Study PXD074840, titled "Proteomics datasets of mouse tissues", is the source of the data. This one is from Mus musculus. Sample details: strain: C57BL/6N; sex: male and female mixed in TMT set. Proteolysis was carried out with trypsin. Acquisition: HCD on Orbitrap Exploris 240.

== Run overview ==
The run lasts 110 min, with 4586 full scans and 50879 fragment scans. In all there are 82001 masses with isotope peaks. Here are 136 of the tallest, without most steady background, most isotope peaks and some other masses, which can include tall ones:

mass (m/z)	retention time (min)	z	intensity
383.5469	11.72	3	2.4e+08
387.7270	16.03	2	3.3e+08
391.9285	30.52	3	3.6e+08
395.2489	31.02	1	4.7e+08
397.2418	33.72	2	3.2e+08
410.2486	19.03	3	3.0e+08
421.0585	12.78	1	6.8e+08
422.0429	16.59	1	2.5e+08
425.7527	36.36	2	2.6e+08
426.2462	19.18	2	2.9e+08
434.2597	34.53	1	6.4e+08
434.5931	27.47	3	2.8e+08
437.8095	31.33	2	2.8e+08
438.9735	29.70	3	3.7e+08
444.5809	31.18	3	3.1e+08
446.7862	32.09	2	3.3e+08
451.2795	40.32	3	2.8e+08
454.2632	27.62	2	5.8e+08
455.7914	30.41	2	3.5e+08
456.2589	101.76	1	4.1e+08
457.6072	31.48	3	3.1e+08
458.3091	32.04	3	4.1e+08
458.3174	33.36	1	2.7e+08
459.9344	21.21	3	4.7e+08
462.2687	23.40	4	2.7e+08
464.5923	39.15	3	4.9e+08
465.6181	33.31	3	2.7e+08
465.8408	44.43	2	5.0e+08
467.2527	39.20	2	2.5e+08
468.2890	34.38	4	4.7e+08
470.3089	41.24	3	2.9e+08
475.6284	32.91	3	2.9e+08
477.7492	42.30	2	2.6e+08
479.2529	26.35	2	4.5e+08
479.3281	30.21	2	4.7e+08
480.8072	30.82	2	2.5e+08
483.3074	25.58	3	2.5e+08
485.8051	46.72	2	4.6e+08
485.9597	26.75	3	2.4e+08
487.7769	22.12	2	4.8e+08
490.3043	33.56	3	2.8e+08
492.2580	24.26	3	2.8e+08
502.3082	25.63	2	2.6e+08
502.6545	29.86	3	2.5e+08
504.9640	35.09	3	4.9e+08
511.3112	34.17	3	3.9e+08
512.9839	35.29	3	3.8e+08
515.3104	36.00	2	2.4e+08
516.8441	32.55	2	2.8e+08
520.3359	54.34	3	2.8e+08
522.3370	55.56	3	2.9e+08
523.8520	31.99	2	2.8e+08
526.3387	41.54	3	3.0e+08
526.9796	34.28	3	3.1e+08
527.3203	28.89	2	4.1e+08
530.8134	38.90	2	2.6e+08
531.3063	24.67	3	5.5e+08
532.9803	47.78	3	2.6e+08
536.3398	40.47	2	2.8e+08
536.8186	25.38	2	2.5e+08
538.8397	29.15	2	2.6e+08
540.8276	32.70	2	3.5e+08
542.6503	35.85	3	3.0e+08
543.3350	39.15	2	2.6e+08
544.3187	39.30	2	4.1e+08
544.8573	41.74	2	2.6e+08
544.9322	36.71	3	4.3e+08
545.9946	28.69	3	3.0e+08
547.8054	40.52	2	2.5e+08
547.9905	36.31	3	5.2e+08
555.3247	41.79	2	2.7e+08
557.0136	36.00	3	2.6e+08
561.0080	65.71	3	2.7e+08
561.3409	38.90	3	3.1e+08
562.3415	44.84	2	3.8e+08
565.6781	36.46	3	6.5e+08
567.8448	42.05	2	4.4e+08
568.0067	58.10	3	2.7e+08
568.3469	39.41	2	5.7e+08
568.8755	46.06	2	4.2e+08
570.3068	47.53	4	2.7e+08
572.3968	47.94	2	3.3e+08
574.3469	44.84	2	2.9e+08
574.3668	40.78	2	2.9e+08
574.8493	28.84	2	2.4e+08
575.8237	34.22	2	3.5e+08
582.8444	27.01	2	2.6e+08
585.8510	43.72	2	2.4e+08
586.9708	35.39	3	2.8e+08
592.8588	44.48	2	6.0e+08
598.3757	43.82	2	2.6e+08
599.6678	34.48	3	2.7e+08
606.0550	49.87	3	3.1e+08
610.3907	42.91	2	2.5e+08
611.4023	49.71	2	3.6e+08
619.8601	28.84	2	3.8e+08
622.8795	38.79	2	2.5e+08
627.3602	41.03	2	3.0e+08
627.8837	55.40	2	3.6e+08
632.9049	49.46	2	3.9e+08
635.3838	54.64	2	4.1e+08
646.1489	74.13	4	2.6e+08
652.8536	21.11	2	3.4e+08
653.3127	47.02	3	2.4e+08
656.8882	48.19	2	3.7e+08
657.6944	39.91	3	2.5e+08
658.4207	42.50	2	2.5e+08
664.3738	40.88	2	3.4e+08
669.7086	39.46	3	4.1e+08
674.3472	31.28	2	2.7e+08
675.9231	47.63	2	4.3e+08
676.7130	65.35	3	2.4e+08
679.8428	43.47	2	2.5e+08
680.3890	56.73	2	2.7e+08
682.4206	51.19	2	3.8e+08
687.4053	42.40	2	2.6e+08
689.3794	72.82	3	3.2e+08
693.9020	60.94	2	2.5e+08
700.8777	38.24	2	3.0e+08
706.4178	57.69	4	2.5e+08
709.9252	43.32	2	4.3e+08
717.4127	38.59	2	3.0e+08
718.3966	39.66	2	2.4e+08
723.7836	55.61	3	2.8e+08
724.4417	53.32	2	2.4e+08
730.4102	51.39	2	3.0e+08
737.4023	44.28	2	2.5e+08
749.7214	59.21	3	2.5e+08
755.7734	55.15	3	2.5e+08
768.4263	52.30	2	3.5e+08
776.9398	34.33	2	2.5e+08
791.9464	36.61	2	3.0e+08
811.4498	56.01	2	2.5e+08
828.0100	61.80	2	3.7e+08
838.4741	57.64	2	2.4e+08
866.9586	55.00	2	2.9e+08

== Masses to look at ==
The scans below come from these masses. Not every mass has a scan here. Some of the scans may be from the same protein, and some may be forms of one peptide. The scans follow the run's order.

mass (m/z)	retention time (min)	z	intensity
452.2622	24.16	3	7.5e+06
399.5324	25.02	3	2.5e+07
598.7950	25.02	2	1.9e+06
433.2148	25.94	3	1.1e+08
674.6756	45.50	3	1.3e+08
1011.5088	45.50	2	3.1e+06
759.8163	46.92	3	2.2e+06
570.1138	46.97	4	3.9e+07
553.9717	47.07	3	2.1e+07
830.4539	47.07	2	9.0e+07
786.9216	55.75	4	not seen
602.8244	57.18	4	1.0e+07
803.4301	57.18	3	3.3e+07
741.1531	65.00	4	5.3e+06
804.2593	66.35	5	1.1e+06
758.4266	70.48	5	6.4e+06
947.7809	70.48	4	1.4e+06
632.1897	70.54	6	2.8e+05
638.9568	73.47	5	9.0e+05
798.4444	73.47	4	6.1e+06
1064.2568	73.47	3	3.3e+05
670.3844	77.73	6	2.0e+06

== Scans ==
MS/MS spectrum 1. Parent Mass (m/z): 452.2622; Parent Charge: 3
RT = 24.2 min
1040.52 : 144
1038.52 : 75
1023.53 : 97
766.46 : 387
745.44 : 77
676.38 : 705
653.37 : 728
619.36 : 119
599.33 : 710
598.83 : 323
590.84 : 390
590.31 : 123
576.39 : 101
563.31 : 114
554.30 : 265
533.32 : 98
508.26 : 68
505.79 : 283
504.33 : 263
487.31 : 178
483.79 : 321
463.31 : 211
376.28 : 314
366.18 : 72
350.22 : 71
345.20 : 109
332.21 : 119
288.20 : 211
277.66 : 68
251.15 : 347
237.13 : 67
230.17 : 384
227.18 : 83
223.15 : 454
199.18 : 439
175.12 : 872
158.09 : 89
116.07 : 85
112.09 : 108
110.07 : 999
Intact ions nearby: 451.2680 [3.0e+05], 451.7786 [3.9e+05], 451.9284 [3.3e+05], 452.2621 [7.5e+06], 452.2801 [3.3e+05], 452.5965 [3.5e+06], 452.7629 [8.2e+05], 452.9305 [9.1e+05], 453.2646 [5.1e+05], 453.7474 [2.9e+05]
Call: [+229.1629]-DYTK[+229.1629]VDR
Certainty: 0.95
From: S-adenosylmethionine synthase isoform type-1 (Mat1a, Q91X83) (or a close relative)
Fragment annotation:
1040.52 : 144 (none)
1038.52 : 75 (none)
1023.53 : 97 (none)
766.46 : 387 (none)
745.44 : 77 (none)
676.38 : 705 (none)
653.37 : 728 (none)
619.36 : 119 (none)
599.33 : 710 (none)
598.83 : 323 (none)
590.84 : 390 (b6^2+)
590.31 : 123 (none)
576.39 : 101 (none)
563.31 : 114 (none)
554.30 : 265 (none)
533.32 : 98 (b5^2+)
508.26 : 68 (b2)
505.79 : 283 (y6^2+)
504.33 : 263 (none)
487.31 : 178 (none)
483.79 : 321 (b4^2+)
463.31 : 211 (none)
376.28 : 314 (none)
366.18 : 72 (none)
350.22 : 71 (none)
345.20 : 109 (b1)
332.21 : 119 (none)
288.20 : 211 (none)
277.66 : 68 (none)
251.15 : 347 (none)
237.13 : 67 (none)
230.17 : 384 (cleaved tag)
227.18 : 83 (none)
223.15 : 454 (none)
199.18 : 439 (none)
175.12 : 872 (y1)
158.09 : 89 (y1-17)
116.07 : 85 (none)
112.09 : 108 (imm(R-17))
110.07 : 999 (none)

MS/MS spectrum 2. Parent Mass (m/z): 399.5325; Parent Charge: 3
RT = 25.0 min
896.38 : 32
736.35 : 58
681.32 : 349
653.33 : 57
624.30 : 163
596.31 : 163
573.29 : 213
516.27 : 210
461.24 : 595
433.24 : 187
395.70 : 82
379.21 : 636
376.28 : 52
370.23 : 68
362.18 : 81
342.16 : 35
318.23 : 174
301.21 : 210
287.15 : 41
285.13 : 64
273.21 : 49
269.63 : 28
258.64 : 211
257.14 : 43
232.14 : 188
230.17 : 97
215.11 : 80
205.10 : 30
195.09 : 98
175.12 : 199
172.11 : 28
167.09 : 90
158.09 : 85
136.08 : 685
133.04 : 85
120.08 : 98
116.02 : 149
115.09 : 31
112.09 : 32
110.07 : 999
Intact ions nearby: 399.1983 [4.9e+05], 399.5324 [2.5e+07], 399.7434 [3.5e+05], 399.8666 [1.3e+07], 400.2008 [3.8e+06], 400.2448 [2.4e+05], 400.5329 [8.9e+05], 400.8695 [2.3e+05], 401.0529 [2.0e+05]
Call: [+229.1629]-AC[+57.0215]YGHFGR
Certainty: 0.99
From: S-adenosylmethionine synthase isoform type-1 (Mat1a, Q91X83)
Fragment annotation:
896.38 : 32 (y7)
736.35 : 58 (y6)
681.32 : 349 (b4)
653.33 : 57 (a4)
624.30 : 163 (b3)
596.31 : 163 (a3)
573.29 : 213 (y5)
516.27 : 210 (y4)
461.24 : 595 (b2)
433.24 : 187 (a2)
395.70 : 82 (none)
379.21 : 636 (y3)
376.28 : 52 (none)
370.23 : 68 (none)
362.18 : 81 (y3-17)
342.16 : 35 (internal-GHF)
318.23 : 174 (none)
301.21 : 210 (b1)
287.15 : 41 (y5^2+)
285.13 : 64 (internal-HF)
273.21 : 49 (a1)
269.63 : 28 (none)
258.64 : 211 (y4^2+)
257.14 : 43 (internal-HF-28)
232.14 : 188 (y2)
230.17 : 97 (cleaved tag)
215.11 : 80 (y2-17)
205.10 : 30 (internal-FG)
195.09 : 98 (internal-GH)
175.12 : 199 (y1)
172.11 : 28 (none)
167.09 : 90 (internal-GH-28)
158.09 : 85 (y1-17)
136.08 : 685 (imm(Y))
133.04 : 85 (imm(C(cam)))
120.08 : 98 (imm(F))
116.02 : 149 (none)
115.09 : 31 (none)
112.09 : 32 (imm(R-17))
110.07 : 999 (imm(H))

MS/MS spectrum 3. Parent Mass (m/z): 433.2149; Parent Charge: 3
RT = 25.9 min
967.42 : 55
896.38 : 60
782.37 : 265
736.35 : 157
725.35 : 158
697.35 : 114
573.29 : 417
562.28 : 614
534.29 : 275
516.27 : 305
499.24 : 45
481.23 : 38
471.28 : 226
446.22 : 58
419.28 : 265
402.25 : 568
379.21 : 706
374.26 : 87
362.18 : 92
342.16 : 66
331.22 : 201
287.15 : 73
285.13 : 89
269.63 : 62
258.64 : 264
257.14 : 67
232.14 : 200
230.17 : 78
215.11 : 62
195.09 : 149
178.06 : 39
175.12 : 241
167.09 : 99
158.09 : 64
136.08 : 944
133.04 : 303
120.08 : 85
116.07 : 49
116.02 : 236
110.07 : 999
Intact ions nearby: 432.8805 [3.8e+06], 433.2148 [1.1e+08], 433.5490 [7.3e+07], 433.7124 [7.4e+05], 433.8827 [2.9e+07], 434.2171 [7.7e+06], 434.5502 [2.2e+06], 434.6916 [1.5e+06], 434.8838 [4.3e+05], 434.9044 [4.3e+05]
Compared with scan 2, this peptide measures about 101.05 Da heavier. Shared peaks include that scan's y2, y3, y4, y4^2+, y5, y5^2+, y6 and y7. Moved by the same mass: that scan's b1 to 402.25 (b2 here), b2 to 562.28 (b3 here), b3 to 725.35 (b4 here), b4 to 782.37 (b5 here).
Call: [+229.1629]-TAC[+57.0215]YGHFGR
Certainty: 0.99
From: S-adenosylmethionine synthase isoform type-1 (Mat1a, Q91X83)
Fragment annotation:
967.42 : 55 (y8)
896.38 : 60 (y7)
782.37 : 265 (b5)
736.35 : 157 (y6)
725.35 : 158 (b4)
697.35 : 114 (a4)
573.29 : 417 (y5)
562.28 : 614 (b3)
534.29 : 275 (a3)
516.27 : 305 (y4)
499.24 : 45 (y4-17)
481.23 : 38 (none)
471.28 : 226 (none)
446.22 : 58 (none)
419.28 : 265 (none)
402.25 : 568 (b2)
379.21 : 706 (y3)
374.26 : 87 (a2)
362.18 : 92 (y3-17)
342.16 : 66 (internal-GHF)
331.22 : 201 (b1)
287.15 : 73 (y5^2+)
285.13 : 89 (internal-HF)
269.63 : 62 (none)
258.64 : 264 (y4^2+)
257.14 : 67 (internal-HF-28)
232.14 : 200 (y2)
230.17 : 78 (cleaved tag)
215.11 : 62 (y2-17)
195.09 : 149 (internal-GH)
178.06 : 39 (none)
175.12 : 241 (y1)
167.09 : 99 (internal-GH-28)
158.09 : 64 (y1-17)
136.08 : 944 (imm(Y))
133.04 : 303 (imm(C(cam)))
120.08 : 85 (imm(F))
116.07 : 49 (none)
116.02 : 236 (none)
110.07 : 999 (imm(H))

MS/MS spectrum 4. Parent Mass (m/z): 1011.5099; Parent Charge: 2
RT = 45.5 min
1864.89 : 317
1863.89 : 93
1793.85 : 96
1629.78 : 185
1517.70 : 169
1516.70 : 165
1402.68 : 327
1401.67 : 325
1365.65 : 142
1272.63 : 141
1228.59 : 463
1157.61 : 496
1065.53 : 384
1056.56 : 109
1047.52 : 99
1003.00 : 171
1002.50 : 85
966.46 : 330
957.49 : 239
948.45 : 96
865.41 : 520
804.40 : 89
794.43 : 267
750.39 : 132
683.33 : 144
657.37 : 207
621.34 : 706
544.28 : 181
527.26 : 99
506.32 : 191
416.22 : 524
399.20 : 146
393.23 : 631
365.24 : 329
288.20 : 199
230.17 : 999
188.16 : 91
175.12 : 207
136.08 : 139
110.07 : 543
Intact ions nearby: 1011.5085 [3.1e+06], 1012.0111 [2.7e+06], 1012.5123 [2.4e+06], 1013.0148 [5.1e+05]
Call: [+229.1629]-YLDEDTVYHLQPSGR
Certainty: 0.99
From: S-adenosylmethionine synthase isoform type-1 (Mat1a, Q91X83)
Fragment annotation:
1864.89 : 317 (none)
1863.89 : 93 (none)
1793.85 : 96 (none)
1629.78 : 185 (y14)
1517.70 : 169 (y13 isotope)
1516.70 : 165 (y13)
1402.68 : 327 (y12 isotope)
1401.67 : 325 (y12)
1365.65 : 142 (b9)
1272.63 : 141 (y11)
1228.59 : 463 (b8)
1157.61 : 496 (y10)
1065.53 : 384 (b7)
1056.56 : 109 (y9)
1047.52 : 99 (b7-18)
1003.00 : 171 (precursor-17^2+)
1002.50 : 85 (precursor-18^2+)
966.46 : 330 (b6)
957.49 : 239 (y8)
948.45 : 96 (b6-18)
865.41 : 520 (b5)
804.40 : 89 (none)
794.43 : 267 (y7)
750.39 : 132 (b4)
683.33 : 144 (b9^2+)
657.37 : 207 (y6)
621.34 : 706 (b3)
544.28 : 181 (y5)
527.26 : 99 (y5-17)
506.32 : 191 (b2)
416.22 : 524 (y4)
399.20 : 146 (y4-17)
393.23 : 631 (b1)
365.24 : 329 (a1)
288.20 : 199 (none)
230.17 : 999 (cleaved tag)
188.16 : 91 (none)
175.12 : 207 (y1)
136.08 : 139 (imm(Y))
110.07 : 543 (imm(H))

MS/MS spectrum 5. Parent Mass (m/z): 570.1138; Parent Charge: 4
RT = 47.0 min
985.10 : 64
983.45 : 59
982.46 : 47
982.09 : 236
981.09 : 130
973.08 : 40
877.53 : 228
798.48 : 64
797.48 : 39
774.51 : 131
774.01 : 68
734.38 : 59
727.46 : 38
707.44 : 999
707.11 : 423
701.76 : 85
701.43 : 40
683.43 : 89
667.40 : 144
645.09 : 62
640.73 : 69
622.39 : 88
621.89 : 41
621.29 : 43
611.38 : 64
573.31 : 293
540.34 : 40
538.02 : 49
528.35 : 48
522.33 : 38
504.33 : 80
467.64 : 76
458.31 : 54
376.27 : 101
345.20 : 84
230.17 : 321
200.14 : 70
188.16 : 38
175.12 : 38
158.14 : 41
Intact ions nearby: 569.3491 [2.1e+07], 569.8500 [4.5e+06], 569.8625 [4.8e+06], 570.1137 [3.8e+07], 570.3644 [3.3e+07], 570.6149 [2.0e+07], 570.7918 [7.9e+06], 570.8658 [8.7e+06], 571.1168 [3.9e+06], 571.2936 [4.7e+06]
Call: [+229.1629]-DLDLK[+229.1629]K[+229.1629]PIYQK[+229.1629]
Certainty: 0.99
From: S-adenosylmethionine synthase isoform type-1 (Mat1a, Q91X83)
Fragment annotation:
985.10 : 64 (none)
983.45 : 59 (none)
982.46 : 47 (none)
982.09 : 236 (none)
981.09 : 130 (none)
973.08 : 40 (none)
877.53 : 228 (y5)
798.48 : 64 (none)
797.48 : 39 (none)
774.51 : 131 (none)
774.01 : 68 (none)
734.38 : 59 (none)
727.46 : 38 (none)
707.44 : 999 (none)
707.11 : 423 (none)
701.76 : 85 (none)
701.43 : 40 (none)
683.43 : 89 (none)
667.40 : 144 (y3)
645.09 : 62 (y10^3+)
640.73 : 69 (none)
622.39 : 88 (none)
621.89 : 41 (none)
621.29 : 43 (none)
611.38 : 64 (none)
573.31 : 293 (b3)
540.34 : 40 (none)
538.02 : 49 (none)
528.35 : 48 (none)
522.33 : 38 (b5^2+)
504.33 : 80 (y2)
467.64 : 76 (b6^3+)
458.31 : 54 (none)
376.27 : 101 (y1)
345.20 : 84 (b1)
230.17 : 321 (cleaved tag)
200.14 : 70 (none)
188.16 : 38 (none)
175.12 : 38 (none)
158.14 : 41 (none)

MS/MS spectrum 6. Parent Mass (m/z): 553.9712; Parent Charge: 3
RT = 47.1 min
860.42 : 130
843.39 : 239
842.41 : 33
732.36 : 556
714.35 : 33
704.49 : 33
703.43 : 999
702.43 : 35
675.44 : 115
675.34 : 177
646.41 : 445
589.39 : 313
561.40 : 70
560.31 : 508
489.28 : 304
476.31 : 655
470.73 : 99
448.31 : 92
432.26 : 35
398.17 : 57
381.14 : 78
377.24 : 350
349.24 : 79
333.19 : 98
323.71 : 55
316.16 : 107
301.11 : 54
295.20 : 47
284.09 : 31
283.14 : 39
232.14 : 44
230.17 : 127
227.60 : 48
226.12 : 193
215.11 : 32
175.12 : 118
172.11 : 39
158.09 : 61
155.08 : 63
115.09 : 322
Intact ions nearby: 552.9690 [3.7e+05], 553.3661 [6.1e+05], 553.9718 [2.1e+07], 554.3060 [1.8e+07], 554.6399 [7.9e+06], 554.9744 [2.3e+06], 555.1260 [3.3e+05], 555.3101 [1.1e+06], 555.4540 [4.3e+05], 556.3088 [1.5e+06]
Call: [+229.1629]-FVIGGPQGDAGVTGR
Certainty: 0.99
From: S-adenosylmethionine synthase isoform type-1 (Mat1a, Q91X83)
Fragment annotation:
860.42 : 130 (y9)
843.39 : 239 (y9-17)
842.41 : 33 (y9-18)
732.36 : 556 (y8)
714.35 : 33 (y8-18)
704.49 : 33 (none)
703.43 : 999 (b5)
702.43 : 35 (none)
675.44 : 115 (a5)
675.34 : 177 (y7)
646.41 : 445 (b4)
589.39 : 313 (b3)
561.40 : 70 (a3)
560.31 : 508 (y6)
489.28 : 304 (y5)
476.31 : 655 (b2)
470.73 : 99 (y10-17^2+)
448.31 : 92 (a2)
432.26 : 35 (y4)
398.17 : 57 (internal-PQGD)
381.14 : 78 (none)
377.24 : 350 (b1)
349.24 : 79 (a1)
333.19 : 98 (y3)
323.71 : 55 (none)
316.16 : 107 (y3-17)
301.11 : 54 (internal-QGD)
295.20 : 47 (none)
284.09 : 31 (none)
283.14 : 39 (internal-GPQ)
232.14 : 44 (y2)
230.17 : 127 (cleaved tag)
227.60 : 48 (none)
226.12 : 193 (internal-PQ)
215.11 : 32 (y2-17)
175.12 : 118 (y1)
172.11 : 39 (none)
158.09 : 61 (y1-17)
155.08 : 63 (internal-GP)
115.09 : 322 (none)

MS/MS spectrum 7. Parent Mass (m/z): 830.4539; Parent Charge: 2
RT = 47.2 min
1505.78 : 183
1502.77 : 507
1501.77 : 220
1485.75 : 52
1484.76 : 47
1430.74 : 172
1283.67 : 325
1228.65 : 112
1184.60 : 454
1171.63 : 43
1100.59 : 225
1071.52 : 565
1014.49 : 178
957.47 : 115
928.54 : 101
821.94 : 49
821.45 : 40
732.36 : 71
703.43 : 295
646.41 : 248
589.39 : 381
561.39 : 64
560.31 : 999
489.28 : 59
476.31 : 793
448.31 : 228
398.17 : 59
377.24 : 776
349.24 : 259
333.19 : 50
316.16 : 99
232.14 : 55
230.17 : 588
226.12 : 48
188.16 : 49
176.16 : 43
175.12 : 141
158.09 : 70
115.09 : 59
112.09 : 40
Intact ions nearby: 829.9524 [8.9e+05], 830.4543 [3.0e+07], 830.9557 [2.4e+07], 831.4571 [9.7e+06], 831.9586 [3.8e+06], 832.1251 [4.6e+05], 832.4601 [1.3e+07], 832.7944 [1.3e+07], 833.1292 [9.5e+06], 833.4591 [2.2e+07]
The same neutral mass as scan 6, in a different charge state and at about the same time. Recurring here: scan 6's b4, b5, y1, y2, y3, y5, y6 and y8.
Call: [+229.1629]-FVIGGPQGDAGVTGR
Certainty: 0.99
From: S-adenosylmethionine synthase isoform type-1 (Mat1a, Q91X83)
Fragment annotation:
1505.78 : 183 (none)
1502.77 : 507 (none)
1501.77 : 220 (none)
1485.75 : 52 (none)
1484.76 : 47 (none)
1430.74 : 172 (none)
1283.67 : 325 (y14)
1228.65 : 112 (b11)
1184.60 : 454 (y13)
1171.63 : 43 (b10)
1100.59 : 225 (b9)
1071.52 : 565 (y12)
1014.49 : 178 (y11)
957.47 : 115 (y10)
928.54 : 101 (b7)
821.94 : 49 (precursor-17^2+)
821.45 : 40 (precursor-18^2+)
732.36 : 71 (y8)
703.43 : 295 (b5)
646.41 : 248 (b4)
589.39 : 381 (b3)
561.39 : 64 (a3)
560.31 : 999 (y6)
489.28 : 59 (y5)
476.31 : 793 (b2)
448.31 : 228 (a2)
398.17 : 59 (internal-PQGD)
377.24 : 776 (b1)
349.24 : 259 (a1)
333.19 : 50 (y3)
316.16 : 99 (y3-17)
232.14 : 55 (y2)
230.17 : 588 (cleaved tag)
226.12 : 48 (internal-PQ)
188.16 : 49 (none)
176.16 : 43 (none)
175.12 : 141 (y1)
158.09 : 70 (y1-17)
115.09 : 59 (none)
112.09 : 40 (imm(R-17))

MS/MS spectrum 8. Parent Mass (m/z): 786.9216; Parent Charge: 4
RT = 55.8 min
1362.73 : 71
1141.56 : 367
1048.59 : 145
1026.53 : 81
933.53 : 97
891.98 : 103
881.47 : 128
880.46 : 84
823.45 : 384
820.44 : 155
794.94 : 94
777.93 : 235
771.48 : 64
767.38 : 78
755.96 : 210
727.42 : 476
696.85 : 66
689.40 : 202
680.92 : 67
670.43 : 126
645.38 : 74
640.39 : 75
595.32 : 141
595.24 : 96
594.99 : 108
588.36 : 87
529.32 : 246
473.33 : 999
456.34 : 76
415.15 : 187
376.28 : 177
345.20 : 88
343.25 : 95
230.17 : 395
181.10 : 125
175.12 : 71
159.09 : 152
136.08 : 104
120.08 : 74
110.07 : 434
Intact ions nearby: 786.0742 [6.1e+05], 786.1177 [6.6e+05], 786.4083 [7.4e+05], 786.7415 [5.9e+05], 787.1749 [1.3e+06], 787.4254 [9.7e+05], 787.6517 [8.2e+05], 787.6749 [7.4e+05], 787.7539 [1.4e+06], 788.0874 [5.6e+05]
Call: [+229.1629]-IIVDTYGGWGAHGGGAFSGK[+229.1629]DYTK[+229.1629]
Certainty: 0.90
From: S-adenosylmethionine synthase isoform type-1 (Mat1a, Q91X83) (or a close relative)
Fragment annotation:
1362.73 : 71 (b11)
1141.56 : 367 (none)
1048.59 : 145 (b8)
1026.53 : 81 (none)
933.53 : 97 (none)
891.98 : 103 (y13^2+)
881.47 : 128 (none)
880.46 : 84 (none)
823.45 : 384 (y12^2+)
820.44 : 155 (none)
794.94 : 94 (y11^2+)
777.93 : 235 (none)
771.48 : 64 (b5)
767.38 : 78 (none)
755.96 : 210 (none)
727.42 : 476 (none)
696.85 : 66 (none)
689.40 : 202 (none)
680.92 : 67 (none)
670.43 : 126 (b4)
645.38 : 74 (none)
640.39 : 75 (y3)
595.32 : 141 (y13^3+ isotope)
595.24 : 96 (none)
594.99 : 108 (y13^3+)
588.36 : 87 (none)
529.32 : 246 (none)
473.33 : 999 (none)
456.34 : 76 (b2)
415.15 : 187 (none)
376.28 : 177 (y1)
345.20 : 88 (none)
343.25 : 95 (b1)
230.17 : 395 (cleaved tag)
181.10 : 125 (none)
175.12 : 71 (none)
159.09 : 152 (imm(W))
136.08 : 104 (imm(Y))
120.08 : 74 (imm(F))
110.07 : 434 (imm(H))

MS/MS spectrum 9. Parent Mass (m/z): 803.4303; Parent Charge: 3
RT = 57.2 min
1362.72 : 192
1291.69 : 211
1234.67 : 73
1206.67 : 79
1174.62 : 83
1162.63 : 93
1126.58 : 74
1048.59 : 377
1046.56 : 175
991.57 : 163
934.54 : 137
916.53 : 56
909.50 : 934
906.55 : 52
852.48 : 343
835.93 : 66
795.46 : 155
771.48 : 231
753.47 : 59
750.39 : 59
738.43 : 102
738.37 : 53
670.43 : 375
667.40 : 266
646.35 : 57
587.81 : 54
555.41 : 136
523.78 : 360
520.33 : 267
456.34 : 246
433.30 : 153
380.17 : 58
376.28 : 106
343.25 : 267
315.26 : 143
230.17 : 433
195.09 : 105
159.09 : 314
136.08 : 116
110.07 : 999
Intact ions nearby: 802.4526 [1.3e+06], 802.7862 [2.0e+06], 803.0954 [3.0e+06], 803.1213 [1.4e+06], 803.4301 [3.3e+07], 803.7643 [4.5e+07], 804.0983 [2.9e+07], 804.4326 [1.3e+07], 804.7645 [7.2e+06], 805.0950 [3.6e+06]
Against scan 8, this peptide measures about 736.39 Da lighter. Shared peaks include scan 8's b1, b2, b4, b5, b8, b11 and y1. Shifted by that mass, divided by the ion's charge: scan 8's y13^2+ to 523.78 (y9^2+ here).
Call: [+229.1629]-IIVDTYGGWGAHGGGAFSGK[+229.1629]
Certainty: 0.99
From: S-adenosylmethionine synthase isoform type-1 (Mat1a, Q91X83) (or a close relative)
Fragment annotation:
1362.72 : 192 (b11)
1291.69 : 211 (b10)
1234.67 : 73 (b9)
1206.67 : 79 (a9)
1174.62 : 83 (y11)
1162.63 : 93 (none)
1126.58 : 74 (none)
1048.59 : 377 (b8)
1046.56 : 175 (y9)
991.57 : 163 (b7)
934.54 : 137 (b6)
916.53 : 56 (b6-18)
909.50 : 934 (y8)
906.55 : 52 (a6)
852.48 : 343 (y7)
835.93 : 66 (b15^2+)
795.46 : 155 (y6)
771.48 : 231 (b5)
753.47 : 59 (b5-18)
750.39 : 59 (b12^2+)
738.43 : 102 (y5)
738.37 : 53 (none)
670.43 : 375 (b4)
667.40 : 266 (y4)
646.35 : 57 (none)
587.81 : 54 (y11^2+)
555.41 : 136 (b3)
523.78 : 360 (y9^2+)
520.33 : 267 (y3)
456.34 : 246 (b2)
433.30 : 153 (y2)
380.17 : 58 (none)
376.28 : 106 (y1)
343.25 : 267 (b1)
315.26 : 143 (a1)
230.17 : 433 (cleaved tag)
195.09 : 105 (internal-HG)
159.09 : 314 (imm(W))
136.08 : 116 (imm(Y))
110.07 : 999 (imm(H))

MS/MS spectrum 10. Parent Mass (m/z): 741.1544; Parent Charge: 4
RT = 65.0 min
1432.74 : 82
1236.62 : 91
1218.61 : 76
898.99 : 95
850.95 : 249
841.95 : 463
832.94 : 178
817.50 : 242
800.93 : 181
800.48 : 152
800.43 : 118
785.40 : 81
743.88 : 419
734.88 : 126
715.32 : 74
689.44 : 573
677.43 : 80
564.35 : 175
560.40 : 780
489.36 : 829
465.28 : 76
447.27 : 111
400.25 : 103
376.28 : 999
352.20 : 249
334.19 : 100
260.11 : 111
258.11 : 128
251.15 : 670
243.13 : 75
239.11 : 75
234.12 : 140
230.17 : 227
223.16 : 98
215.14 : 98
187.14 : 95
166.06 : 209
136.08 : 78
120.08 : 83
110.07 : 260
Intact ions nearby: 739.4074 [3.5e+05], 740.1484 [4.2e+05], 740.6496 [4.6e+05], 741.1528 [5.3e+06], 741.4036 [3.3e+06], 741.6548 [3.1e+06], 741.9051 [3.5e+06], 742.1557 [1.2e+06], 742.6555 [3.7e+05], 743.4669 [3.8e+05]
Call: IHTIVISVQHNEDITLEAMQEALK[+229.1629]
Certainty: 0.99
From: S-adenosylmethionine synthase isoform type-1 (Mat1a, Q91X83)
Fragment annotation:
1432.74 : 82 (none)
1236.62 : 91 (none)
1218.61 : 76 (none)
898.99 : 95 (none)
850.95 : 249 (b15^2+)
841.95 : 463 (b15-18^2+)
832.94 : 178 (none)
817.50 : 242 (y5)
800.93 : 181 (b14^2+ isotope)
800.48 : 152 (none)
800.43 : 118 (b14^2+)
785.40 : 81 (none)
743.88 : 419 (b13^2+)
734.88 : 126 (b13-18^2+)
715.32 : 74 (none)
689.44 : 573 (y4)
677.43 : 80 (b6)
564.35 : 175 (b5)
560.40 : 780 (y3)
489.36 : 829 (y2)
465.28 : 76 (b4)
447.27 : 111 (b4-18)
400.25 : 103 (y5-18^2+)
376.28 : 999 (y1)
352.20 : 249 (b3)
334.19 : 100 (b3-18)
260.11 : 111 (internal-MQ)
258.11 : 128 (internal-QE)
251.15 : 670 (b2)
243.13 : 75 (internal-LE)
239.11 : 75 (internal-HT)
234.12 : 140 (none)
230.17 : 227 (cleaved tag)
223.16 : 98 (a2)
215.14 : 98 (internal-TI)
187.14 : 95 (internal-TI-28)
166.06 : 209 (none)
136.08 : 78 (none)
120.08 : 83 (none)
110.07 : 260 (imm(H))

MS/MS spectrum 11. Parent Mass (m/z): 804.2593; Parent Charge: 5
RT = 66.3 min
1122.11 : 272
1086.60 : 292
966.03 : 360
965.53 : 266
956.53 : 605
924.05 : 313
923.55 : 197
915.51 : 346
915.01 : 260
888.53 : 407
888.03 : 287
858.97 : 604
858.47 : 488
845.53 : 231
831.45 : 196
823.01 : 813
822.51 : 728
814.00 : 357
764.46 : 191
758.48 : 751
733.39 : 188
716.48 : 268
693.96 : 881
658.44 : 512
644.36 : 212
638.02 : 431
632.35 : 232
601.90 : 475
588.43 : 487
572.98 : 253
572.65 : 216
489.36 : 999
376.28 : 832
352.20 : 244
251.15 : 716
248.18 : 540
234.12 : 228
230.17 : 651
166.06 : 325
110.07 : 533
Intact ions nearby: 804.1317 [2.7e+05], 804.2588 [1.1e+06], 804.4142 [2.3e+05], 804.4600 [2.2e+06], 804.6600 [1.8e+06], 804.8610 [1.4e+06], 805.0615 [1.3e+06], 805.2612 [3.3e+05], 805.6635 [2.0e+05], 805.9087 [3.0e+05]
Call: [+229.1629]-IHTIVISVQHNEDITLEAMQEALK[+229.1629]EQVIK[+229.1629]
Certainty: 0.99
From: S-adenosylmethionine synthase isoform type-1 (Mat1a, Q91X83)
Fragment annotation:
1122.11 : 272 (b18^2+)
1086.60 : 292 (b17^2+)
966.03 : 360 (b15^2+ isotope)
965.53 : 266 (b15^2+)
956.53 : 605 (b15-18^2+)
924.05 : 313 (y12^2+ isotope)
923.55 : 197 (y12^2+)
915.51 : 346 (b14^2+ isotope)
915.01 : 260 (b14^2+)
888.53 : 407 (y11^2+ isotope)
888.03 : 287 (y11^2+)
858.97 : 604 (b13^2+ isotope)
858.47 : 488 (b13^2+)
845.53 : 231 (y5)
831.45 : 196 (none)
823.01 : 813 (y10^2+ isotope)
822.51 : 728 (y10^2+)
814.00 : 357 (y10-17^2+)
764.46 : 191 (none)
758.48 : 751 (y9^2+)
733.39 : 188 (none)
716.48 : 268 (y4)
693.96 : 881 (y8^2+)
658.44 : 512 (y7^2+)
644.36 : 212 (none)
638.02 : 431 (none)
632.35 : 232 (none)
601.90 : 475 (y6^2+)
588.43 : 487 (y3)
572.98 : 253 (b13^3+ isotope)
572.65 : 216 (b13^3+)
489.36 : 999 (y2)
376.28 : 832 (y1)
352.20 : 244 (internal-HTI)
251.15 : 716 (none)
248.18 : 540 (none)
234.12 : 228 (none)
230.17 : 651 (cleaved tag)
166.06 : 325 (none)
110.07 : 533 (imm(H))

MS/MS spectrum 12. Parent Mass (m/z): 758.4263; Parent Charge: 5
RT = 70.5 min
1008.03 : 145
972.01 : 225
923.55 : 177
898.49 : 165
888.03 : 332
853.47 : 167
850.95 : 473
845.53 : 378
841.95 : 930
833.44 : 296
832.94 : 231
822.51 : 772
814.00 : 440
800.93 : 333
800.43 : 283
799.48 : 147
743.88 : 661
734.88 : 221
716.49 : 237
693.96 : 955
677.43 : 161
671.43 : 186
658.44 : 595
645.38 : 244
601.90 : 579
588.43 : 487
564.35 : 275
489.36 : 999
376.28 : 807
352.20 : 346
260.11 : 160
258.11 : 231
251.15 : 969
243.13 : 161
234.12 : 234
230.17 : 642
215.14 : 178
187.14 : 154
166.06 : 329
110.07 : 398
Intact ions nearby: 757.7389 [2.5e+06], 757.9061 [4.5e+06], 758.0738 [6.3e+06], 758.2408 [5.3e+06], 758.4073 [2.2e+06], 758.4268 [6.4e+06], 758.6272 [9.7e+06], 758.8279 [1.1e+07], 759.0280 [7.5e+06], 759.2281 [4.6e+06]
Compared with scan 11, the neutral mass is about 229.17 Da lighter. Recurring here: scan 11's y4, y5, y6^2+, y7^2+, y8^2+, y10^2+, y11^2+ and y12^2+. Moved by the same mass, divided by the ion's charge: that scan's b13^2+ to 743.88, b14^2+ to 800.43, b15^2+ to 850.95, b17^2+ to 972.01.
Call: IHTIVISVQHNEDITLEAMQEALK[+229.1629]EQVIK[+229.1629]
Certainty: 0.99
From: S-adenosylmethionine synthase isoform type-1 (Mat1a, Q91X83)
Fragment annotation:
1008.03 : 145 (none)
972.01 : 225 (b17^2+)
923.55 : 177 (y12^2+)
898.49 : 165 (b16-18^2+)
888.03 : 332 (y11^2+)
853.47 : 167 (none)
850.95 : 473 (b15^2+)
845.53 : 378 (y5)
841.95 : 930 (b15-18^2+)
833.44 : 296 (none)
832.94 : 231 (none)
822.51 : 772 (y10^2+)
814.00 : 440 (y10-17^2+)
800.93 : 333 (b14^2+ isotope)
800.43 : 283 (b14^2+)
799.48 : 147 (none)
743.88 : 661 (b13^2+)
734.88 : 221 (b13-18^2+)
716.49 : 237 (y4)
693.96 : 955 (y8^2+)
677.43 : 161 (b6)
671.43 : 186 (internal-EALK[+229.1629])
658.44 : 595 (y7^2+)
645.38 : 244 (none)
601.90 : 579 (y6^2+)
588.43 : 487 (y3)
564.35 : 275 (b5)
489.36 : 999 (y2)
376.28 : 807 (y1)
352.20 : 346 (b3)
260.11 : 160 (internal-MQ)
258.11 : 231 (internal-QE)
251.15 : 969 (b2)
243.13 : 161 (internal-LE)
234.12 : 234 (none)
230.17 : 642 (cleaved tag)
215.14 : 178 (internal-TI)
187.14 : 154 (internal-TI-28)
166.06 : 329 (none)
110.07 : 398 (imm(H))

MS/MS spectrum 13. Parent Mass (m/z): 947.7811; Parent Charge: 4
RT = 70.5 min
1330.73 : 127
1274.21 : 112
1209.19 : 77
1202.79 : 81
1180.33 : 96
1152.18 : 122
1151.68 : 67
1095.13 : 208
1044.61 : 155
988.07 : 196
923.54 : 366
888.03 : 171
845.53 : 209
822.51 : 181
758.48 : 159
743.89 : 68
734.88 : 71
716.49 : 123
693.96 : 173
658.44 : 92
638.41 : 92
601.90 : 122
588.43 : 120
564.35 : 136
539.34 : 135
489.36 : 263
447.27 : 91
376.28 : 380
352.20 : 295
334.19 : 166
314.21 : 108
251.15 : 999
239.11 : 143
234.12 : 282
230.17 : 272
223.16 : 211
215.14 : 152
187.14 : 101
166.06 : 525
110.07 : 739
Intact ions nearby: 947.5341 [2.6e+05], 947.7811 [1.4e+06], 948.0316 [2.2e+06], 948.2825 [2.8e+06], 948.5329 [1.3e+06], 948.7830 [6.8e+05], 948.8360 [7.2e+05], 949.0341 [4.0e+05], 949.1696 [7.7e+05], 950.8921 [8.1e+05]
Same neutral mass as scan 12, in a different charge state and at about the same time. Recurring here: scan 12's y4, y5, y6^2+, y7^2+, y8^2+, y10^2+, y11^2+ and y12^2+.
Call: IHTIVISVQHNEDITLEAMQEALK[+229.1629]EQVIK[+229.1629]
Certainty: 0.99
From: S-adenosylmethionine synthase isoform type-1 (Mat1a, Q91X83)
Fragment annotation:
1330.73 : 127 (y19^2+)
1274.21 : 112 (none)
1209.19 : 77 (y17^2+)
1202.79 : 81 (y6)
1180.33 : 96 (none)
1152.18 : 122 (y16^2+ isotope)
1151.68 : 67 (y16^2+)
1095.13 : 208 (y15^2+)
1044.61 : 155 (y14^2+)
988.07 : 196 (y13^2+)
923.54 : 366 (y12^2+)
888.03 : 171 (y11^2+)
845.53 : 209 (y5)
822.51 : 181 (y10^2+)
758.48 : 159 (y9^2+)
743.89 : 68 (b13^2+)
734.88 : 71 (b13-18^2+)
716.49 : 123 (y4)
693.96 : 173 (y8^2+)
658.44 : 92 (y7^2+)
638.41 : 92 (none)
601.90 : 122 (y6^2+)
588.43 : 120 (y3)
564.35 : 136 (b5)
539.34 : 135 (none)
489.36 : 263 (y2)
447.27 : 91 (b4-18)
376.28 : 380 (y1)
352.20 : 295 (b3)
334.19 : 166 (b3-18)
314.21 : 108 (internal-TIV)
251.15 : 999 (b2)
239.11 : 143 (internal-HT)
234.12 : 282 (none)
230.17 : 272 (cleaved tag)
223.16 : 211 (a2)
215.14 : 152 (internal-TI)
187.14 : 101 (internal-TI-28)
166.06 : 525 (none)
110.07 : 739 (imm(H))

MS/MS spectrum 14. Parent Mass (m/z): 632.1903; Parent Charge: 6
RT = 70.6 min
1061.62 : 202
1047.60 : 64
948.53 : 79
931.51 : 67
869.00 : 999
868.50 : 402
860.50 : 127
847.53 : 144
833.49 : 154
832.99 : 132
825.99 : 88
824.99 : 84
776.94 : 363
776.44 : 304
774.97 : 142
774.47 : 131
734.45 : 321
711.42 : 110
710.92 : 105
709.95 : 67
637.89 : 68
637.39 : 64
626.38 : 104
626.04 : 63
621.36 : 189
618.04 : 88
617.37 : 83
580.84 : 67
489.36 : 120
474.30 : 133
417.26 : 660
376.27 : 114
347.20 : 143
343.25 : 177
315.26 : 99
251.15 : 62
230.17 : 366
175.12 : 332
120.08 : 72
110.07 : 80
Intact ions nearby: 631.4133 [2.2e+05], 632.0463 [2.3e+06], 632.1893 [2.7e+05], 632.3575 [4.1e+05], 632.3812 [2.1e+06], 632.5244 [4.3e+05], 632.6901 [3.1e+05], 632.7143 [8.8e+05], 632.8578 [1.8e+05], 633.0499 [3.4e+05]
Same neutral mass as scan 13, in a different charge state and at about the same time. Shared peaks include that scan's b2, y1 and y2.
Call: IHTIVISVQHNEDITLEAMQEALK[+229.1629]EQVIK[+229.1629]
Certainty: 0.50
Next best: other [0.50]
From: S-adenosylmethionine synthase isoform type-1 (Mat1a, Q91X83), if the peptide is right
Fragment annotation:
1061.62 : 202 (none)
1047.60 : 64 (none)
948.53 : 79 (none)
931.51 : 67 (none)
869.00 : 999 (none)
868.50 : 402 (none)
860.50 : 127 (none)
847.53 : 144 (none)
833.49 : 154 (none)
832.99 : 132 (none)
825.99 : 88 (none)
824.99 : 84 (none)
776.94 : 363 (none)
776.44 : 304 (none)
774.97 : 142 (none)
774.47 : 131 (none)
734.45 : 321 (none)
711.42 : 110 (none)
710.92 : 105 (none)
709.95 : 67 (none)
637.89 : 68 (none)
637.39 : 64 (none)
626.38 : 104 (none)
626.04 : 63 (none)
621.36 : 189 (none)
618.04 : 88 (none)
617.37 : 83 (none)
580.84 : 67 (none)
489.36 : 120 (y2)
474.30 : 133 (none)
417.26 : 660 (none)
376.27 : 114 (y1)
347.20 : 143 (none)
343.25 : 177 (none)
315.26 : 99 (none)
251.15 : 62 (b2)
230.17 : 366 (cleaved tag)
175.12 : 332 (none)
120.08 : 72 (none)
110.07 : 80 (imm(H))

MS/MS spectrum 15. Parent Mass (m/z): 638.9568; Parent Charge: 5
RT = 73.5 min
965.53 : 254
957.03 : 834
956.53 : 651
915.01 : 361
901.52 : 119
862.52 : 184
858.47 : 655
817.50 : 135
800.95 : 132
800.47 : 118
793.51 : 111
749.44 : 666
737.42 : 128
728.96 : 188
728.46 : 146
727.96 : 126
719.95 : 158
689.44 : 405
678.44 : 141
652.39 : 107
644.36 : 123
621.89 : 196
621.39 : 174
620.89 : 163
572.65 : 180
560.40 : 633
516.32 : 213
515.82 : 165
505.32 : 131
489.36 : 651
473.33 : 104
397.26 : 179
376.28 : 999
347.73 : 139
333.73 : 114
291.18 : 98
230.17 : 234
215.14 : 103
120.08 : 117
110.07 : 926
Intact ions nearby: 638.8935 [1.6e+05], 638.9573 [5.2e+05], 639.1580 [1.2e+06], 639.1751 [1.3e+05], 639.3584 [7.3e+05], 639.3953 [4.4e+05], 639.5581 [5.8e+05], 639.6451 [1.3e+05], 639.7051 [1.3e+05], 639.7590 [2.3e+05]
Against scan 10, the neutral mass is about 229.16 Da heavier. The peaks in common include that scan's y1, y2, y3, y4 and y5. Moved by the same mass, divided by the ion's charge: scan 10's b5 to 793.51, b13^2+ to 858.47, b14^2+ to 915.01, b15^2+ to 965.53.
Call: [+229.1629]-IHTIVISVQHNEDITLEAMQEALK[+229.1629]
Certainty: 0.99
From: S-adenosylmethionine synthase isoform type-1 (Mat1a, Q91X83)
Fragment annotation:
965.53 : 254 (b15^2+)
957.03 : 834 (b15-18^2+ isotope)
956.53 : 651 (b15-18^2+)
915.01 : 361 (b14^2+)
901.52 : 119 (none)
862.52 : 184 (none)
858.47 : 655 (b13^2+)
817.50 : 135 (y5)
800.95 : 132 (b12^2+)
800.47 : 118 (y5-17)
793.51 : 111 (b5)
749.44 : 666 (none)
737.42 : 128 (none)
728.96 : 188 (none)
728.46 : 146 (none)
727.96 : 126 (none)
719.95 : 158 (none)
689.44 : 405 (y4)
678.44 : 141 (none)
652.39 : 107 (none)
644.36 : 123 (none)
621.89 : 196 (none)
621.39 : 174 (none)
620.89 : 163 (none)
572.65 : 180 (b13^3+)
560.40 : 633 (y3)
516.32 : 213 (none)
515.82 : 165 (none)
505.32 : 131 (none)
489.36 : 651 (y2)
473.33 : 104 (none)
397.26 : 179 (b5^2+)
376.28 : 999 (y1)
347.73 : 139 (b4^2+)
333.73 : 114 (none)
291.18 : 98 (b3^2+)
230.17 : 234 (cleaved tag)
215.14 : 103 (internal-TI)
120.08 : 117 (none)
110.07 : 926 (imm(H))

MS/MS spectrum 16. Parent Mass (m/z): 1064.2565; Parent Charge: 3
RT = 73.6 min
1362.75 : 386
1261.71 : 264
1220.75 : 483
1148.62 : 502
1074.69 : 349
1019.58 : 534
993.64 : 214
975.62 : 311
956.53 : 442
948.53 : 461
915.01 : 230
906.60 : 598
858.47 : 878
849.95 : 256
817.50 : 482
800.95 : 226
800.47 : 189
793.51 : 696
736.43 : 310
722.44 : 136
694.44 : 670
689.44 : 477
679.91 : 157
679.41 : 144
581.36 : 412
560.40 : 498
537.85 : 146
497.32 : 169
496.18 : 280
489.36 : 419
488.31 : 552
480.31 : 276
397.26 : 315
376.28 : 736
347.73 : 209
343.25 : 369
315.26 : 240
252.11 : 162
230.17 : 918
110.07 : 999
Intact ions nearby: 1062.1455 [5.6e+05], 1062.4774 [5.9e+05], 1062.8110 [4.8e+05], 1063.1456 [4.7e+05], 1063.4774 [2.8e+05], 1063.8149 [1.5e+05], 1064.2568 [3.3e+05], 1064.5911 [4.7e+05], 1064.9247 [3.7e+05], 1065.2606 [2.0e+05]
The same neutral mass as scan 15, in a different charge state and at about the same time. Shared peaks include scan 15's b12^2+, b13^2+, b14^2+, y1, y2, y3, y4 and y5.
Call: [+229.1629]-IHTIVISVQHNEDITLEAMQEALK[+229.1629]
Certainty: 0.99
From: S-adenosylmethionine synthase isoform type-1 (Mat1a, Q91X83)
Fragment annotation:
1362.75 : 386 (y10)
1261.71 : 264 (y9)
1220.75 : 483 (b9)
1148.62 : 502 (y8)
1074.69 : 349 (b8-18)
1019.58 : 534 (y7)
993.64 : 214 (none)
975.62 : 311 (b7-18)
956.53 : 442 (b15-18^2+)
948.53 : 461 (y6)
915.01 : 230 (b14^2+)
906.60 : 598 (b6)
858.47 : 878 (b13^2+)
849.95 : 256 (b13-17^2+)
817.50 : 482 (y5)
800.95 : 226 (b12^2+)
800.47 : 189 (y5-17)
793.51 : 696 (b5)
736.43 : 310 (b11^2+)
722.44 : 136 (none)
694.44 : 670 (b4)
689.44 : 477 (y4)
679.91 : 157 (b10^2+ isotope)
679.41 : 144 (b10^2+)
581.36 : 412 (b3)
560.40 : 498 (y3)
537.85 : 146 (b8-18^2+)
497.32 : 169 (b7^2+)
496.18 : 280 (internal-HNED)
489.36 : 419 (y2)
488.31 : 552 (b7-18^2+)
480.31 : 276 (b2)
397.26 : 315 (b5^2+)
376.28 : 736 (y1)
347.73 : 209 (b4^2+)
343.25 : 369 (b1)
315.26 : 240 (a1)
252.11 : 162 (internal-HN)
230.17 : 918 (cleaved tag)
110.07 : 999 (imm(H))

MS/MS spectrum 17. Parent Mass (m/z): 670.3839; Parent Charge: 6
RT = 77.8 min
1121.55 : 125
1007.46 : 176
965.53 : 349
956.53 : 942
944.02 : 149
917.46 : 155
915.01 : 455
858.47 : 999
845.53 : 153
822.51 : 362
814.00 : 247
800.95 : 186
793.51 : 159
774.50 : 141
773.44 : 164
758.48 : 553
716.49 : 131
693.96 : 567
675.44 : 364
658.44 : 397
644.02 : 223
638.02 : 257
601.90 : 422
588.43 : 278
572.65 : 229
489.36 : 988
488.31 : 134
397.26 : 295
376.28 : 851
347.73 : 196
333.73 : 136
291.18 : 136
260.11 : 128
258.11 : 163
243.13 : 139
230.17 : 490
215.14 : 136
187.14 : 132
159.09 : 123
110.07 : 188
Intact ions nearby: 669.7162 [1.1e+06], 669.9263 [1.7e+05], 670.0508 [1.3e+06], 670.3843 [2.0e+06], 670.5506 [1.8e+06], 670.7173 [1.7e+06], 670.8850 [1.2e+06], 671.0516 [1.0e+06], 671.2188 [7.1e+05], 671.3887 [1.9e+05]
Same neutral mass as scan 11, at another charge, but 11 min later. Recurring here: that scan's y3, y4, y5, y6^2+, y7^2+, y8^2+, y9^2+ and y10^2+.
Call: [+229.1629]-IHTIVISVQHNEDITLEAMQEALK[+229.1629]EQVIK[+229.1629]
Certainty: 0.99
From: S-adenosylmethionine synthase isoform type-1 (Mat1a, Q91X83)
Fragment annotation:
1121.55 : 125 (none)
1007.46 : 176 (none)
965.53 : 349 (b15^2+)
956.53 : 942 (b15-18^2+)
944.02 : 149 (none)
917.46 : 155 (none)
915.01 : 455 (b14^2+)
858.47 : 999 (b13^2+)
845.53 : 153 (y5)
822.51 : 362 (y10^2+)
814.00 : 247 (y10-17^2+)
800.95 : 186 (b12^2+)
793.51 : 159 (b5)
774.50 : 141 (none)
773.44 : 164 (none)
758.48 : 553 (y9^2+)
716.49 : 131 (y4)
693.96 : 567 (y8^2+)
675.44 : 364 (none)
658.44 : 397 (y7^2+)
644.02 : 223 (b15^3+)
638.02 : 257 (none)
601.90 : 422 (y6^2+)
588.43 : 278 (y3)
572.65 : 229 (b13^3+)
489.36 : 988 (y2)
488.31 : 134 (b7-18^2+)
397.26 : 295 (b5^2+)
376.28 : 851 (y1)
347.73 : 196 (b4^2+)
333.73 : 136 (none)
291.18 : 136 (b3^2+)
260.11 : 128 (internal-MQ)
258.11 : 163 (internal-QE)
243.13 : 139 (internal-LE)
230.17 : 490 (cleaved tag)
215.14 : 136 (internal-TI)
187.14 : 132 (internal-TI-28)
159.09 : 123 (none)
110.07 : 188 (imm(H))

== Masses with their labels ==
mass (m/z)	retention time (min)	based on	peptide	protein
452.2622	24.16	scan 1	[+229.1629]-DYTK[+229.1629]VDR	Mat1a (or a close relative)
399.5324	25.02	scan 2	[+229.1629]-AC[+57.0215]YGHFGR	Mat1a
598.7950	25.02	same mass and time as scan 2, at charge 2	[+229.1629]-AC[+57.0215]YGHFGR	Mat1a
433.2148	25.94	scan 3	[+229.1629]-TAC[+57.0215]YGHFGR	Mat1a
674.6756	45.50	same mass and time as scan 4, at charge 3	[+229.1629]-YLDEDTVYHLQPSGR	Mat1a
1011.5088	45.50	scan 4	[+229.1629]-YLDEDTVYHLQPSGR	Mat1a
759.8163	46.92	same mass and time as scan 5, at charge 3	[+229.1629]-DLDLK[+229.1629]K[+229.1629]PIYQK[+229.1629]	Mat1a
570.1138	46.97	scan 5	[+229.1629]-DLDLK[+229.1629]K[+229.1629]PIYQK[+229.1629]	Mat1a
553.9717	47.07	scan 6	[+229.1629]-FVIGGPQGDAGVTGR	Mat1a
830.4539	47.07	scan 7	[+229.1629]-FVIGGPQGDAGVTGR	Mat1a
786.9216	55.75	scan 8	[+229.1629]-IIVDTYGGWGAHGGGAFSGK[+229.1629]DYTK[+229.1629]	Mat1a (or a close relative)
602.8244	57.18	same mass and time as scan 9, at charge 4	[+229.1629]-IIVDTYGGWGAHGGGAFSGK[+229.1629]	Mat1a (or a close relative)
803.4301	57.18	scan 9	[+229.1629]-IIVDTYGGWGAHGGGAFSGK[+229.1629]	Mat1a (or a close relative)
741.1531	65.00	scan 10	IHTIVISVQHNEDITLEAMQEALK[+229.1629]	Mat1a
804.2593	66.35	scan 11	[+229.1629]-IHTIVISVQHNEDITLEAMQEALK[+229.1629]EQVIK[+229.1629]	Mat1a
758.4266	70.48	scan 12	IHTIVISVQHNEDITLEAMQEALK[+229.1629]EQVIK[+229.1629]	Mat1a
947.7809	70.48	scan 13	IHTIVISVQHNEDITLEAMQEALK[+229.1629]EQVIK[+229.1629]	Mat1a
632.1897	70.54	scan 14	IHTIVISVQHNEDITLEAMQEALK[+229.1629]EQVIK[+229.1629] (uncertain)	Mat1a, if the peptide is right
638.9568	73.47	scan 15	[+229.1629]-IHTIVISVQHNEDITLEAMQEALK[+229.1629]	Mat1a
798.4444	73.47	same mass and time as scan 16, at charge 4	[+229.1629]-IHTIVISVQHNEDITLEAMQEALK[+229.1629]	Mat1a
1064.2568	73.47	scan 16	[+229.1629]-IHTIVISVQHNEDITLEAMQEALK[+229.1629]	Mat1a
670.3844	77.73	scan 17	[+229.1629]-IHTIVISVQHNEDITLEAMQEALK[+229.1629]EQVIK[+229.1629]	Mat1a

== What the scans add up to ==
- Scans 1, 2, 3, 4, 5, 6, 7, 8, 9, 10, 11, 12, 13, 15, 16 and 17: 10 peptides of S-adenosylmethionine synthase isoform type-1 (Mat1a, Q91X83). These scans cover residues 201-229, 236-265, 267-293 and 364-383 of its 396 residues. 3 of the peptides could also come from a close relative. Scan 14 may belong here too.